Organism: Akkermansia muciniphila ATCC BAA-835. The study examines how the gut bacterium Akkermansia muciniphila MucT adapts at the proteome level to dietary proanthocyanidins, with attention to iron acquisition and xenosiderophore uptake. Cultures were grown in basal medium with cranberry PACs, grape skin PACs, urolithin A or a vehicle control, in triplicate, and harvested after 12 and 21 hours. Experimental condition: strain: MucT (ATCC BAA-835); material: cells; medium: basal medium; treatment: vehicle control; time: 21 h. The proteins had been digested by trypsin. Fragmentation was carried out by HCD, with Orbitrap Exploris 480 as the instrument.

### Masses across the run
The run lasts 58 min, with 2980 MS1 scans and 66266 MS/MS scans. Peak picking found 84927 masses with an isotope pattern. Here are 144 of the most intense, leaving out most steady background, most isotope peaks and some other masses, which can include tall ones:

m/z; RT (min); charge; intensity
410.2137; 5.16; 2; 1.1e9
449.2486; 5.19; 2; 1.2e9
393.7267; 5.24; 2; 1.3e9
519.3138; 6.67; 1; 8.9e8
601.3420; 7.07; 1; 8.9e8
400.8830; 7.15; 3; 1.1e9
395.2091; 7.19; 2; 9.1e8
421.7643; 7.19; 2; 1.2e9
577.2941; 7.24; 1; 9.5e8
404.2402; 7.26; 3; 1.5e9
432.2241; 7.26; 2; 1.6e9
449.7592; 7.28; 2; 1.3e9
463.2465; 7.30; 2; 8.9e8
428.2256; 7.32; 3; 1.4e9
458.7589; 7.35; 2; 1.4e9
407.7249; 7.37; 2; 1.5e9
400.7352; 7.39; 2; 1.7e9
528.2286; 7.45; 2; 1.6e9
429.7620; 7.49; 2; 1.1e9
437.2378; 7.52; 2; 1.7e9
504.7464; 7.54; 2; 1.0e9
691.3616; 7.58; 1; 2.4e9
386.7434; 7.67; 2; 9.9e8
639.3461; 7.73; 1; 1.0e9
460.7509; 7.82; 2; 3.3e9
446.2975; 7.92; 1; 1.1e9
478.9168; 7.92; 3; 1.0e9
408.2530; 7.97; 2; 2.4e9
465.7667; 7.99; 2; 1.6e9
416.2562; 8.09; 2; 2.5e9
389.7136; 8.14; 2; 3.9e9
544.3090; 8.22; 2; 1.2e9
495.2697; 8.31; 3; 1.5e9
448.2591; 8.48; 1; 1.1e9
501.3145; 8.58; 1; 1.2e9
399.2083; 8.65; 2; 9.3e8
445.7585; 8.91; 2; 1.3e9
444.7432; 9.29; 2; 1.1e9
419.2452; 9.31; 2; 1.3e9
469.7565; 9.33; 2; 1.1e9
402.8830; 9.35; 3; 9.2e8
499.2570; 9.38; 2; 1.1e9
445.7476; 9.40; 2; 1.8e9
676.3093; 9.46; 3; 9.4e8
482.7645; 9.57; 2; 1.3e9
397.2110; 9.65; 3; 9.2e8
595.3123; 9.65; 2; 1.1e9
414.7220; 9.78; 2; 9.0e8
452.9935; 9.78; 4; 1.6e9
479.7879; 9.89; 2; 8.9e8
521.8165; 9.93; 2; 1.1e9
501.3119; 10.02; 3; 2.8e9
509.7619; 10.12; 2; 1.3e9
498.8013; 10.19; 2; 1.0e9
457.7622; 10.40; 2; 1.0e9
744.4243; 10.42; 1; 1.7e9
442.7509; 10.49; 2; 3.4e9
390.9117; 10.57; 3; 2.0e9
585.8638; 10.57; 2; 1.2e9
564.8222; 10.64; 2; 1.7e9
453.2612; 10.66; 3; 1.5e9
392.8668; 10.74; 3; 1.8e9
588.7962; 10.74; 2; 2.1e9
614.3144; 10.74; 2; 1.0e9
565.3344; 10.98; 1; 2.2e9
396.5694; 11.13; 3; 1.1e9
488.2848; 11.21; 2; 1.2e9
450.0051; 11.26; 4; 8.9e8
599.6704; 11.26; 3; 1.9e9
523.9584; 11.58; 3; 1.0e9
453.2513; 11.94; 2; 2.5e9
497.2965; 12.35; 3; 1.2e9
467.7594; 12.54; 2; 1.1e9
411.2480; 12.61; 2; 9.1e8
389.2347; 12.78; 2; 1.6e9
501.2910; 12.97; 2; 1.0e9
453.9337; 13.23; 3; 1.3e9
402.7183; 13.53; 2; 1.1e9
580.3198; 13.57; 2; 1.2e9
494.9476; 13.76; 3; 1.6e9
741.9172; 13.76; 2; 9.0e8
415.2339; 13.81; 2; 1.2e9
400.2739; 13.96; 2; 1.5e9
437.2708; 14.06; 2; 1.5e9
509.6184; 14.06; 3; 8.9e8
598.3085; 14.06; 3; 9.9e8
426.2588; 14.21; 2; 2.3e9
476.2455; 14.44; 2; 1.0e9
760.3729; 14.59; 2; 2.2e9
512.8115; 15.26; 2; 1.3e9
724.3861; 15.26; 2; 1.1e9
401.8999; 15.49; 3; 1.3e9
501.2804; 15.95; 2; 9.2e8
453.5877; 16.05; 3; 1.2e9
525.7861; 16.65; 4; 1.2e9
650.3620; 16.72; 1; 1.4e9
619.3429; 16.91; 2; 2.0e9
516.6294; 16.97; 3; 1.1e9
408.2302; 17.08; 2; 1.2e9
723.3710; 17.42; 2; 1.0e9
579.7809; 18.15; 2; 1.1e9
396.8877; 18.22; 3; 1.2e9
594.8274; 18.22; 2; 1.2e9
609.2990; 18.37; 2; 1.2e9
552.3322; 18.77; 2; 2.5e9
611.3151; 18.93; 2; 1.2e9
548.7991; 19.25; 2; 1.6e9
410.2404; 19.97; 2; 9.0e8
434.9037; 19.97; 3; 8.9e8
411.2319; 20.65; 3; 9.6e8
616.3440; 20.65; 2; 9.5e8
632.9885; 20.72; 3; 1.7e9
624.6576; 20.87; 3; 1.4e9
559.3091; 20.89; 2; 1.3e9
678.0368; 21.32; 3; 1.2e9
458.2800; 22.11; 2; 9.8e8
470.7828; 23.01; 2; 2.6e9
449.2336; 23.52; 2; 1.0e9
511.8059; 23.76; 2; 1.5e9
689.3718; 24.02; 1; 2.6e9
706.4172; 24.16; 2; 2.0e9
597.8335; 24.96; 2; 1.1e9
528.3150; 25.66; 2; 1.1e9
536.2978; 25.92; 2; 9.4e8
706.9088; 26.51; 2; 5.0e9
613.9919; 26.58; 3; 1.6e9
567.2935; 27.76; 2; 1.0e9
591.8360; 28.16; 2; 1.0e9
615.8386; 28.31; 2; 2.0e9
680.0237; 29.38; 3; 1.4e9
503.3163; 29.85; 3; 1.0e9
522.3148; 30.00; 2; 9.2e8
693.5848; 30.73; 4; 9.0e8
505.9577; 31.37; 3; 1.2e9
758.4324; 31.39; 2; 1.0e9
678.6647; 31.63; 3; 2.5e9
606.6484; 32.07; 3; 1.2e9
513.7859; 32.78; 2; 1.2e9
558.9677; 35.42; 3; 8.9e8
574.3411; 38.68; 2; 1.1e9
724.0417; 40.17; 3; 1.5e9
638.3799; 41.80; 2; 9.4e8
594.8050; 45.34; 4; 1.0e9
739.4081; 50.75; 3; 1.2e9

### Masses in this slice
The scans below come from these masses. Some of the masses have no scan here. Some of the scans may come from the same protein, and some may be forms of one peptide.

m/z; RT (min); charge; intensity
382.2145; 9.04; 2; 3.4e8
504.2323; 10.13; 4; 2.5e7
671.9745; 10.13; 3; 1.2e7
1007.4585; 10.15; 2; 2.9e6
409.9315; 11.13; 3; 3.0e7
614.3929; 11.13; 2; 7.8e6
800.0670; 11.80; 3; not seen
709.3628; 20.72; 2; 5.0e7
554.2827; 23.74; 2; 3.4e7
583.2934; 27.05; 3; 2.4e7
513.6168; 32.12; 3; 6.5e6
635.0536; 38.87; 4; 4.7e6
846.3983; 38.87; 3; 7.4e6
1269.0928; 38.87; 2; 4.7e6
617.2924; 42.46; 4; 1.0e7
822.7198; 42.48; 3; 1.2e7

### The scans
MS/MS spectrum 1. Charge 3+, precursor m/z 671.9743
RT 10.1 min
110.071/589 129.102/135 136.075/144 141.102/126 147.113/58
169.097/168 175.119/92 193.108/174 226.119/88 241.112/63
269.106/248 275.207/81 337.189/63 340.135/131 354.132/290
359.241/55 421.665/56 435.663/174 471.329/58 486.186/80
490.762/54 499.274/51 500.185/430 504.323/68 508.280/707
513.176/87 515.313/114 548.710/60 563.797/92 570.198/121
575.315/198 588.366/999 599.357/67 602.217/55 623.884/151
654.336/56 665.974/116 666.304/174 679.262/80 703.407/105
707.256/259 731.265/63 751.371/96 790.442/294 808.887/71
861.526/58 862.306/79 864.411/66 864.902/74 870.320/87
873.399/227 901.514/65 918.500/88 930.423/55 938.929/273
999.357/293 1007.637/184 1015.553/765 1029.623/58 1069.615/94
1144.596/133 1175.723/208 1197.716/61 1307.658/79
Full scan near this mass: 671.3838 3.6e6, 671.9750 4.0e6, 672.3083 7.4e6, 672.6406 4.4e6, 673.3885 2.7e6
Likeliest peptide: HMEDGHYEPQSKSELAR (prob. 0.99)
Protein: Ribonuclease R (rnr, B2UQL2)
Marked peaks:
ion	m/z
y1	175.12
y3	359.24
y5	575.32
y6	703.41
y7	790.44
y8	918.50
y9	1015.55
y9 2+	508.28
y10	1144.60
y11	1307.66
y11 2+	654.34
y13 2+	751.37
y14 2+	808.89
y16 2+	938.93
b2	269.11
b4	513.18
b5	570.20
b6	707.26
b6 2+	354.13
b7	870.32
b7 2+	435.66
b8	999.36
b8 2+	500.19
b9 2+	548.71
y9-H2O 2+	499.27
y10-H2O 2+	563.80
y15-NH3 2+	864.90
y16-NH3 2+	930.42
a2	241.11
a6	679.26
p-H2O 3+	665.97
p-NH3 3+	666.30
int(PQ)	226.12
immonium H	110.07
immonium Y	136.08

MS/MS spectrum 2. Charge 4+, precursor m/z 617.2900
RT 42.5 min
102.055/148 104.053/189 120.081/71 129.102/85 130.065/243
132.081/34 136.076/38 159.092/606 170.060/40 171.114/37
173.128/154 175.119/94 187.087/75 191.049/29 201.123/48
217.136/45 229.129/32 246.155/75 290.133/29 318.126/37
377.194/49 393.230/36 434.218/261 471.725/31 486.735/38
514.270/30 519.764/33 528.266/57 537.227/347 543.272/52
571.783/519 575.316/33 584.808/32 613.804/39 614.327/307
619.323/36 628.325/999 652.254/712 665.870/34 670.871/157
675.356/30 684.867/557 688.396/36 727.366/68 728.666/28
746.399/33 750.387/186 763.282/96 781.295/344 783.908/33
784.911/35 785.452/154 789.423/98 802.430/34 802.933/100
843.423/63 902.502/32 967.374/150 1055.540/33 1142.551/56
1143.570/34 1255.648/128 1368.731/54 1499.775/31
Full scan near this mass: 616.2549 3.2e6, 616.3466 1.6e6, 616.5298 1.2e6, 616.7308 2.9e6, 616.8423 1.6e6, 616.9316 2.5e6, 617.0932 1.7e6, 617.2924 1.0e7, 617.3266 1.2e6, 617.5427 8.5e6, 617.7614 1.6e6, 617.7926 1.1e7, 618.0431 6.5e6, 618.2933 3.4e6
Likeliest peptide: TVDSFHRELGLIMWEDCGMAR (prob. 0.99)
Protein: succinate dehydrogenase (Amuc_0985, B2UQS9)
Marked peaks:
ion	m/z
y1	175.12
y2	246.16
y3	377.19
y4	434.22
y5	537.23
y6	652.25
y7	781.30
y8	967.37
b2	201.12
b8 2+	486.74
b9 2+	543.27
b10	1142.55
b10 2+	571.78
b11	1255.65
b11 2+	628.33
b12	1368.73
b12 2+	684.87
b13	1499.78
b13 2+	750.39
y2-NH3	229.13
y7-H2O	763.28
b11-H2O 2+	619.32
a2	173.13
int(LG)	171.11
int(MW-CO)	290.13
int(MW)	318.13
int(SFHR)	528.27
immonium E	102.06
immonium M	104.05
immonium F	120.08
immonium W	159.09

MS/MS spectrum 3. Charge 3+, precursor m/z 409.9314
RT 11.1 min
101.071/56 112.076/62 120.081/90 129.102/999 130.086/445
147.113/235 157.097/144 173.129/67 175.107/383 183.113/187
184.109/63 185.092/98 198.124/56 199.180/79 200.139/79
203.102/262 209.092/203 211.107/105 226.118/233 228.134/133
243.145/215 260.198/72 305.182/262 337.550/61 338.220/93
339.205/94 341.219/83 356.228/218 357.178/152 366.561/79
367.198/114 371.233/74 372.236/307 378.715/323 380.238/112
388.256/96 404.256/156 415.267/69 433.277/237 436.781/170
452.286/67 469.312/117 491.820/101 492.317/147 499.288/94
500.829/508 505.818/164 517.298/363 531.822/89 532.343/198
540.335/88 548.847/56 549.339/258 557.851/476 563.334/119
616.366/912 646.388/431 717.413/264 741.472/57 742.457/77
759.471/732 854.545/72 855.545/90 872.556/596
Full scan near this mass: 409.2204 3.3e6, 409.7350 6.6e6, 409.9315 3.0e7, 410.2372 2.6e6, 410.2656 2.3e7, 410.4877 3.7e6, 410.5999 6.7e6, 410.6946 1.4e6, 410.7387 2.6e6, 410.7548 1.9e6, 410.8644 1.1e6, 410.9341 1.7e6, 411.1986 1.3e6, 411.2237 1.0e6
Likeliest peptide: INKLLNVKGTK (prob. 0.99)
Protein: succinate dehydrogenase (Amuc_0985, B2UQS9)
Marked peaks:
ion	m/z
y1	147.11
y3	305.18
y4	433.28
y5	532.34
y6	646.39
y7	759.47
y7 2+	380.24
y8	872.56
y8 2+	436.78
y9 2+	500.83
y10 2+	557.85
y10 3+	372.24
b2	228.13
b3	356.23
b4	469.31
y1-H2O	129.10
y1-NH3	130.09
y4-H2O	415.27
y7-H2O 2+	371.23
y8-H2O	854.55
y9-H2O 2+	491.82
y9-NH3 2+	492.32
y10-H2O 2+	548.85
y10-NH3 2+	549.34
b2-NH3	211.11
b3-H2O	338.22
b3-NH3	339.21
b4-NH3	452.29
a2	200.14
p-NH3 3+	404.26
int(NK)	243.15
int(LLN)	341.22
Likely co-fragmented peptide: TTVEQLK, 2+, precursor 409.73. Ions: b2 203.10, y2 260.20, y3 388.26, y4 517.30, y5 616.37, y6 717.41

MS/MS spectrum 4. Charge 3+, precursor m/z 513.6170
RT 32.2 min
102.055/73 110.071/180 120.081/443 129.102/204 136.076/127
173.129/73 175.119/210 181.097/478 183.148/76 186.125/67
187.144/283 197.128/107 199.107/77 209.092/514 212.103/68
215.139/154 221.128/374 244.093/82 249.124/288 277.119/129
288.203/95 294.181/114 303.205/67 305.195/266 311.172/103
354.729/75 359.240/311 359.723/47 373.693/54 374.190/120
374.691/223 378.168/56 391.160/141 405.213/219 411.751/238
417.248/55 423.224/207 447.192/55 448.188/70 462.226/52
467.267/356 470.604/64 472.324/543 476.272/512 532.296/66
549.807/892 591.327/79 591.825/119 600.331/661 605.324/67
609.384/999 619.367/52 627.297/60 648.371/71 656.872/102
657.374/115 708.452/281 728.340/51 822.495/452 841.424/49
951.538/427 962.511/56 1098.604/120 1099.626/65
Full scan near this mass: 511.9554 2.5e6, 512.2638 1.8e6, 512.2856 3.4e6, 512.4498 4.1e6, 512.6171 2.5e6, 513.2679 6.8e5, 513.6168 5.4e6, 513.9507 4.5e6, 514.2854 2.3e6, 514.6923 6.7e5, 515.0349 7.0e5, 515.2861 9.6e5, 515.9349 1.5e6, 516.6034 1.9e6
Likeliest peptide: EPLTFENVHLAIR (prob. 0.99)
Protein: succinate dehydrogenase (Amuc_0985, B2UQS9)
Marked peaks:
ion	m/z
y1	175.12
y2	288.20
y3	359.24
y4	472.32
y5	609.38
y5 2+	305.20
y6	708.45
y6 2+	354.73
y7	822.50
y7 2+	411.75
y8	951.54
y8 2+	476.27
y9	1098.60
y9 2+	549.81
y10 2+	600.33
y11 2+	656.87
y12 3+	470.60
y8-H2O 2+	467.27
y10-H2O 2+	591.33
b2-H2O	209.09
b4-H2O	423.22
a1	102.06
a2	199.11
int(LT-CO)	187.14
int(LT-H2O)	197.13
int(LT)	215.14
int(TF-CO)	221.13
int(EN)	244.09
int(TF)	249.12
int(FE)	277.12
int(TFE)	378.17
int(FEN)	391.16
immonium H	110.07
immonium F	120.08
y11 2+ 13C	657.37

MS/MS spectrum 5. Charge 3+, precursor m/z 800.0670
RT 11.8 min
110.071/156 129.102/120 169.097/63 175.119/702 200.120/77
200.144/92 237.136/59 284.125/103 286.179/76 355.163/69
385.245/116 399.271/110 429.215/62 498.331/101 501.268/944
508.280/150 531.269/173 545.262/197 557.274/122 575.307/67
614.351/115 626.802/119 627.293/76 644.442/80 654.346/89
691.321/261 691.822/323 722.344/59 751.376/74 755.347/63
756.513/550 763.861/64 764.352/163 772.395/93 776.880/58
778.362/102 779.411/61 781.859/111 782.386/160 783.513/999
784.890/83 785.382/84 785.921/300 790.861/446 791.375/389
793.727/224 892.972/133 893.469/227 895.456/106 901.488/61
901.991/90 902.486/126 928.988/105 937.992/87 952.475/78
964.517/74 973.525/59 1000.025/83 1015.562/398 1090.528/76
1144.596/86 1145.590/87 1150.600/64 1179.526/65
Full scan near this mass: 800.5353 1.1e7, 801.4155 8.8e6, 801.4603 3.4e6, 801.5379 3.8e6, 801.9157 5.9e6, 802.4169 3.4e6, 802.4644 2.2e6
Likeliest peptide: LIRHMEDGHYEPQSKSELAR picked at isotope +2 (prob. 0.90)
Protein: Ribonuclease R (rnr, B2UQL2)
Marked peaks:
ion	m/z
y1	175.12
y5	575.31
y9	1015.56
y9 2+	508.28
y10	1144.60
y11 2+	654.35
y13 2+	751.38
b7	895.46
b8	952.48
b9 2+	545.26
b10 2+	626.80
b11 2+	691.32
y8-NH3	901.49
p-NH3 3+	793.73
int(EPQ)	355.16
immonium H	110.07
b11 2+ 13C	691.82
y8-NH3 13C	902.49
y10 13C	1145.59

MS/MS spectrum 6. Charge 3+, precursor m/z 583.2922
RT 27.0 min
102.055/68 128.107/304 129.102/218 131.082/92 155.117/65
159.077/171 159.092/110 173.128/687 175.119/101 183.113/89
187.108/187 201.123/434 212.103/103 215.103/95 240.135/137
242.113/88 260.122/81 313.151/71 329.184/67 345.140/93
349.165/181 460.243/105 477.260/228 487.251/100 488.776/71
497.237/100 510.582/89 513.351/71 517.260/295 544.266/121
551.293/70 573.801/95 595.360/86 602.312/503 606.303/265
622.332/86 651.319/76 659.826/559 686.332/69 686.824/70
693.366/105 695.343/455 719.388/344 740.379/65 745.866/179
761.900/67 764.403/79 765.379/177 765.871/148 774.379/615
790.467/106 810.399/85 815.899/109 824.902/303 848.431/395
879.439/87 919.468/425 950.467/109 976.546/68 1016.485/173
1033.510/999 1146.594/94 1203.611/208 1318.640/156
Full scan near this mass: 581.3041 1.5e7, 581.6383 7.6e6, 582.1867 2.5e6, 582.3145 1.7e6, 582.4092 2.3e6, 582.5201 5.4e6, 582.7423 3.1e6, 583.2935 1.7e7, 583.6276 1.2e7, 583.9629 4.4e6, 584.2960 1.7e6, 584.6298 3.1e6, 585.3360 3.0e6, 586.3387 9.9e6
Likeliest peptide: VTGTADGINAELEKACR (prob. 0.99)
Protein: succinate dehydrogenase (Amuc_0985, B2UQS9)
Marked peaks:
ion	m/z
y1	175.12
y3	349.17
y4	477.26
y5	606.30
y6	719.39
y7	848.43
y8	919.47
y9	1033.51
y9 2+	517.26
y10	1146.59
y10 2+	573.80
y11	1203.61
y11 2+	602.31
y12	1318.64
y12 2+	659.83
y13 2+	695.34
y14 2+	745.87
y15 2+	774.38
y16 2+	824.90
b2	201.12
y9-NH3	1016.49
y13-H2O 2+	686.33
y13-NH3 2+	686.82
y15-H2O 2+	765.38
y15-NH3 2+	765.87
y16-H2O 2+	815.90
b2-H2O	183.11
b3-H2O	240.14
a2	173.13
int(TG-CO)	131.08
int(TG)	159.08
int(TGT-H2O)	242.11
int(TGT)	260.12
int(EKA)	329.18
int(GTAD)	345.14
immonium E	102.06

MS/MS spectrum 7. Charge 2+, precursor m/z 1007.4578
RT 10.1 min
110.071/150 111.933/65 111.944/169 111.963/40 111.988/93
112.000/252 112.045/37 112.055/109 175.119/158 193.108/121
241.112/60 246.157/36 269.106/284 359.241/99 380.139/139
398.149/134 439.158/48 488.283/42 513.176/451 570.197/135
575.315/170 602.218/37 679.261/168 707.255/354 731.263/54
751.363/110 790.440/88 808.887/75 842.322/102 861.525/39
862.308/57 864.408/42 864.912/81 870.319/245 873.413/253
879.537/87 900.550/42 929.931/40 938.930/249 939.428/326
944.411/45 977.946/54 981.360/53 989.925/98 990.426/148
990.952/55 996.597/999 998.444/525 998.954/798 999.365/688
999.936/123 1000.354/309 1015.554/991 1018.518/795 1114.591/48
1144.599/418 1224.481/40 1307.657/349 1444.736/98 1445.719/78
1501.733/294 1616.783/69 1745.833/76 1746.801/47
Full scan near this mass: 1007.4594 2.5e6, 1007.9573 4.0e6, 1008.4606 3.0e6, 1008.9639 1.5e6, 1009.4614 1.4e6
Same neutral mass as scan 1, in a different charge state and at about the same time. Recurring here: that scan's y5, y7, y9, y10, y11, y13 2+, y14 2+ and y16 2+.
Likeliest peptide: HMEDGHYEPQSKSELAR (prob. 0.99)
Protein: Ribonuclease R (rnr, B2UQL2)
Marked peaks:
ion	m/z
y1	175.12
y2	246.16
y3	359.24
y4	488.28
y5	575.32
y7	790.44
y9	1015.55
y10	1144.60
y11	1307.66
y12	1444.74
y13	1501.73
y13 2+	751.36
y14	1616.78
y14 2+	808.89
y15	1745.83
y15 2+	873.41
y16 2+	938.93
b2	269.11
b3	398.15
b4	513.18
b5	570.20
b6	707.26
b7	870.32
b8	999.37
b10	1224.48
y15-H2O 2+	864.41
y16-H2O 2+	929.93
b3-H2O	380.14
b8-H2O	981.36
a2	241.11
a6	679.26
a7	842.32
p-H2O 2+	998.44
p-NH3 2+	998.95
int(EDGH)	439.16
immonium H	110.07
y15-H2O 2+ 13C	864.91
y16 2+ 13C	939.43

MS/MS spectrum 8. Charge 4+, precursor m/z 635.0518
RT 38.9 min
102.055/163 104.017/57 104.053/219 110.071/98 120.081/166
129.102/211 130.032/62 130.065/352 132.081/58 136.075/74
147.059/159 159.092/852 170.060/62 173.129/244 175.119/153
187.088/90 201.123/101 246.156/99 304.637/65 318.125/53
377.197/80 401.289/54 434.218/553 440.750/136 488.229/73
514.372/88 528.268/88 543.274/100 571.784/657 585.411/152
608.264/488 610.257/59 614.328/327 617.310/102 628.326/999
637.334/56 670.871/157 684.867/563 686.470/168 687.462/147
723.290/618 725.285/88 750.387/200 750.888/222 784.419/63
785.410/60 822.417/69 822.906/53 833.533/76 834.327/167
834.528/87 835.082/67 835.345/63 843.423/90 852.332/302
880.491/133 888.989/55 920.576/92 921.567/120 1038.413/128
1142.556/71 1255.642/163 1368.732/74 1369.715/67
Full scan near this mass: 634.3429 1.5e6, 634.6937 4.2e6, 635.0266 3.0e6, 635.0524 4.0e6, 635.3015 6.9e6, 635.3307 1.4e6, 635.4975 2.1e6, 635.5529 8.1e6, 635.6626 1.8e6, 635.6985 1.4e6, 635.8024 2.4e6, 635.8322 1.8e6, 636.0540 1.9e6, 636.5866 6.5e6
Compared with scan 2, this peptide measures about 71.05 Da heavier. Recurring here: that scan's b11 2+, b12, b12 2+, b13 2+, y1, y2, y3 and y4. Shifted by that mass: that scan's y5 to 608.26, y6 to 723.29, y7 to 852.33, y8 to 1038.41.
Likeliest peptide: TVDSFHRELGLIMWEDC[Propionamide]GMAR (prob. 0.90)
Protein: succinate dehydrogenase (Amuc_0985, B2UQS9)
Marked peaks:
ion	m/z
y1	175.12
y2	246.16
y3	377.20
y4	434.22
y5	608.26
y5 2+	304.64
y6	723.29
y7	852.33
y8	1038.41
b2	201.12
b9 2+	543.27
b10	1142.56
b10 2+	571.78
b11	1255.64
b11 2+	628.33
b12	1368.73
b12 2+	684.87
b13 2+	750.39
y7-H2O	834.33
a2	173.13
int(MW)	318.13
int(SFHR)	528.27
immonium E	102.06
immonium M	104.05
immonium H	110.07
immonium F	120.08
immonium W	159.09
b13 2+ 13C	750.89

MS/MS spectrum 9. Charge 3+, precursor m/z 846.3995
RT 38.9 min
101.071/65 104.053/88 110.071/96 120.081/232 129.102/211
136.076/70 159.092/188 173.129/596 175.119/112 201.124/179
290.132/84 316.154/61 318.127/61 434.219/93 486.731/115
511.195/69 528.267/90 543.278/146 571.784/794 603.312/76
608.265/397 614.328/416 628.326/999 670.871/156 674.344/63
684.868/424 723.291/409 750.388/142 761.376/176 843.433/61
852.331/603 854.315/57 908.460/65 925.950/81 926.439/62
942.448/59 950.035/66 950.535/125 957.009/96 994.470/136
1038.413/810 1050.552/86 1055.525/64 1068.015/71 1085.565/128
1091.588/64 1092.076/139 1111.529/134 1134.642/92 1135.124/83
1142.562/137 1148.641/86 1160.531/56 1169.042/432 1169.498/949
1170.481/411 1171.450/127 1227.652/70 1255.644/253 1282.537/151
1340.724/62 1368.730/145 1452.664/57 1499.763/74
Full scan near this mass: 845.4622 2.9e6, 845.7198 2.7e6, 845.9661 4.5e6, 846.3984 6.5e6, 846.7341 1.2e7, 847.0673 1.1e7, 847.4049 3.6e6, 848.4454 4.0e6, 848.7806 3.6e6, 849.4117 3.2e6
Same neutral mass as scan 8, at another charge and at about the same time. Recurring here: that scan's b12 2+, b13 2+, y1, y4, y5, y6, y7 and y8.
Likeliest peptide: TVDSFHRELGLIMWEDC[Propionamide]GMAR (prob. 0.90)
Protein: succinate dehydrogenase (Amuc_0985, B2UQS9)
Marked peaks:
ion	m/z
y1	175.12
y4	434.22
y5	608.27
y6	723.29
y7	852.33
y8	1038.41
y10	1282.54
y16 2+	994.47
y17 2+	1068.02
y18 2+	1111.53
y19 2+	1169.04
b2	201.12
b3	316.15
b8 2+	486.73
b9 2+	543.28
b10	1142.56
b10 2+	571.78
b11	1255.64
b11 2+	628.33
b12	1368.73
b12 2+	684.87
b13	1499.76
b13 2+	750.39
b14 2+	843.43
y8-NH3 2+	511.20
y19-NH3 2+	1160.53
a2	173.13
a11	1227.65
int(MW-CO)	290.13
int(MW)	318.13
int(SFHR)	528.27
immonium M	104.05
immonium H	110.07
immonium F	120.08
immonium W	159.09

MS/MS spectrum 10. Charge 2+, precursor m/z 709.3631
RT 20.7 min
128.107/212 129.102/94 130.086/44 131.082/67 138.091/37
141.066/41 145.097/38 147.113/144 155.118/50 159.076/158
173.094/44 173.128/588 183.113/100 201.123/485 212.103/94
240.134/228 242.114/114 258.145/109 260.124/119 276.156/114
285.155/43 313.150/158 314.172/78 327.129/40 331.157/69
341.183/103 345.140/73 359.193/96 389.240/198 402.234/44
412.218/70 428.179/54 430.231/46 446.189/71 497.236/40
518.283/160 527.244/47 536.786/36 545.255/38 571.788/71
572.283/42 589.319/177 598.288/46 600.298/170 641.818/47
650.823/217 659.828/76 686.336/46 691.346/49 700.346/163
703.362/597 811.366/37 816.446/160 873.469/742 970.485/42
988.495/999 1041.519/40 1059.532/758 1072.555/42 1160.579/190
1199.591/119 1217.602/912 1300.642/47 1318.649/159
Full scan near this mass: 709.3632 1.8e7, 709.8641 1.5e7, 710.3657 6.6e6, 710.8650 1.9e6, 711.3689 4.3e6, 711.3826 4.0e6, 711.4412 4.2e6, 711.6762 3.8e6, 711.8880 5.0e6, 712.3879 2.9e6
Against scan 6, the neutral mass is about 330.14 Da lighter. Shared peaks include scan 6's b2. Moved by the same mass: scan 6's y4 to 147.11 (y1 here), y5 to 276.16 (y2 here), y6 to 389.24 (y3 here), y7 to 518.28 (y4 here), y8 to 589.32 (y5 here).
Likeliest peptide: VTGTADGINAELEK (prob. 0.99)
Protein: succinate dehydrogenase (Amuc_0985, B2UQS9)
Marked peaks:
ion	m/z
y1	147.11
y2	276.16
y3	389.24
y4	518.28
y5	589.32
y6	703.36
y7	816.45
y8	873.47
y9	988.50
y10	1059.53
y11	1160.58
y12	1217.60
y13	1318.65
y13 2+	659.83
b2	201.12
b3	258.15
b4	359.19
b5	430.23
b6	545.26
y1-H2O	129.10
y1-NH3	130.09
y6-NH3	686.34
y9-H2O	970.49
y10-H2O	1041.52
y11-H2O 2+	571.79
y12-H2O	1199.59
y12-H2O 2+	600.30
y13-H2O	1300.64
y13-H2O 2+	650.82
b2-H2O	183.11
b3-H2O	240.13
b4-H2O	341.18
b5-H2O	412.22
b6-H2O	527.24
a2	173.13
a5	402.23
int(TG-CO)	131.08
int(TG-H2O)	141.07
int(TA-CO)	145.10
int(TG)	159.08
int(TA)	173.09
int(TGT-H2O)	242.11
int(TGT)	260.12
int(GIN)	285.16
int(AEL)	314.17
int(GTAD)	345.14

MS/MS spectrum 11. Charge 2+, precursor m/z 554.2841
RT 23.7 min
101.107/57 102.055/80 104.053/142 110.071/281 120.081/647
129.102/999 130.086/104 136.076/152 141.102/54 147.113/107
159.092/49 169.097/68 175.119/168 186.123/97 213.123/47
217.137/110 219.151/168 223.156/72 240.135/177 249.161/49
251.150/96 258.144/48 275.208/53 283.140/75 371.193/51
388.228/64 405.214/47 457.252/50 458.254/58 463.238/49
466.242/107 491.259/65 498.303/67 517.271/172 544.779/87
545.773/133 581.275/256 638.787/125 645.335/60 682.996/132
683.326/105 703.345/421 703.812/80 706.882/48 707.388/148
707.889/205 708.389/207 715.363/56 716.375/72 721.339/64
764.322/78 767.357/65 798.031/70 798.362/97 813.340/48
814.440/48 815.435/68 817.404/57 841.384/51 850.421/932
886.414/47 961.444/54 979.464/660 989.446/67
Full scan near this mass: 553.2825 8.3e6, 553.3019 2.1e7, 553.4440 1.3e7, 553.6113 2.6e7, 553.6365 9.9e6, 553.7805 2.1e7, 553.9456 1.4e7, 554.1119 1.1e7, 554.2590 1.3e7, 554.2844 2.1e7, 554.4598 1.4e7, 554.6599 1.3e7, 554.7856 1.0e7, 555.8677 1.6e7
Likeliest peptide: KEFWENVR (prob. 0.99)
Protein: succinate dehydrogenase (Amuc_0985, B2UQS9)
Marked peaks:
ion	m/z
y1	175.12
y3	388.23
y4	517.27
y5	703.35
y6	850.42
y7	979.46
b2	258.14
b3	405.21
y7-H2O	961.44
b2-H2O	240.14
a1	101.11
p-NH3 2+	545.77
immonium E	102.06
immonium F	120.08
immonium W	159.09

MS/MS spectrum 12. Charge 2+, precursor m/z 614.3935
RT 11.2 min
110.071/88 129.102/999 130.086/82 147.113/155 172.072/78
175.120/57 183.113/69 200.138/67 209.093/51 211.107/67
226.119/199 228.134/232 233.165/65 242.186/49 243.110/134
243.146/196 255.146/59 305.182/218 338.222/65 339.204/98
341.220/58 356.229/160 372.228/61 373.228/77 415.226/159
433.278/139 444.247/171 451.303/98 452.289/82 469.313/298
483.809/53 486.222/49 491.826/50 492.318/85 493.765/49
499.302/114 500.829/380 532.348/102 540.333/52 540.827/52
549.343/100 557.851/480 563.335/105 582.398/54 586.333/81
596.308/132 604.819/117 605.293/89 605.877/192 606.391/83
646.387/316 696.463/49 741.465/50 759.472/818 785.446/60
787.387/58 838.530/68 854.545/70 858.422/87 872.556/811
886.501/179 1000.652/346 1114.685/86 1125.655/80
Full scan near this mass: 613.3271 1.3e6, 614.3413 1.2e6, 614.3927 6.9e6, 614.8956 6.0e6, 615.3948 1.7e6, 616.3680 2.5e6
Same neutral mass as scan 3, at another charge and at about the same time. Recurring here: scan 3's y3, y4, y5, y6, y7, y8, y9 2+ and y10 2+.
Likeliest peptide: INKLLNVKGTK (prob. 0.99)
Protein: succinate dehydrogenase (Amuc_0985, B2UQS9)
Marked peaks:
ion	m/z
y1	147.11
y3	305.18
y4	433.28
y5	532.35
y6	646.39
y7	759.47
y8	872.56
y9	1000.65
y9 2+	500.83
y10	1114.69
y10 2+	557.85
b2	228.13
b3	356.23
b4	469.31
b5	582.40
y1-H2O	129.10
y1-NH3	130.09
y7-H2O	741.47
y8-H2O	854.55
y9-H2O 2+	491.83
y9-NH3 2+	492.32
y10-NH3 2+	549.34
b2-NH3	211.11
b3-H2O	338.22
b3-NH3	339.20
b4-H2O	451.30
b4-NH3	452.29
a2	200.14
p-NH3 2+	605.88
int(KL)	242.19
int(NK)	243.15
int(LLN)	341.22

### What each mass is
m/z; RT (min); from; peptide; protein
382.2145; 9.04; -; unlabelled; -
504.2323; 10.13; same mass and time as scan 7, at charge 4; HMEDGHYEPQSKSELAR; rnr
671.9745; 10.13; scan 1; HMEDGHYEPQSKSELAR; rnr
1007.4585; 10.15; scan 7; HMEDGHYEPQSKSELAR; rnr
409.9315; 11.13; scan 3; INKLLNVKGTK; succinate dehydrogenase (B2UQS9)
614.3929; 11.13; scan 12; INKLLNVKGTK; succinate dehydrogenase (B2UQS9)
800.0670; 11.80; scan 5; LIRHMEDGHYEPQSKSELAR picked at isotope +2; rnr
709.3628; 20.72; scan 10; VTGTADGINAELEK; succinate dehydrogenase (B2UQS9)
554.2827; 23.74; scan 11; KEFWENVR; succinate dehydrogenase (B2UQS9)
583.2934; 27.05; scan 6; VTGTADGINAELEKACR; succinate dehydrogenase (B2UQS9)
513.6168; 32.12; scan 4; EPLTFENVHLAIR; succinate dehydrogenase (B2UQS9)
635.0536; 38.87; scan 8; TVDSFHRELGLIMWEDC[Propionamide]GMAR; succinate dehydrogenase (B2UQS9)
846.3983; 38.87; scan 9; TVDSFHRELGLIMWEDC[Propionamide]GMAR; succinate dehydrogenase (B2UQS9)
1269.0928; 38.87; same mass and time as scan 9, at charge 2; TVDSFHRELGLIMWEDC[Propionamide]GMAR; succinate dehydrogenase (B2UQS9)
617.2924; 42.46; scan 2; TVDSFHRELGLIMWEDCGMAR; succinate dehydrogenase (B2UQS9)
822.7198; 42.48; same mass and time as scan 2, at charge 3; TVDSFHRELGLIMWEDCGMAR; succinate dehydrogenase (B2UQS9)

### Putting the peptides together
- Scans 1, 5 and 7: 2 peptides of Ribonuclease R (rnr, B2UQL2). These scans cover residues 9-28 of its 756 residues.
- Scans 2, 3, 4, 6, 8, 9, 10, 11 and 12: 6 peptides of succinate dehydrogenase (Amuc_0985, B2UQS9). These scans cover residues 501-532, 549-573 and 637-649 of its 652 residues.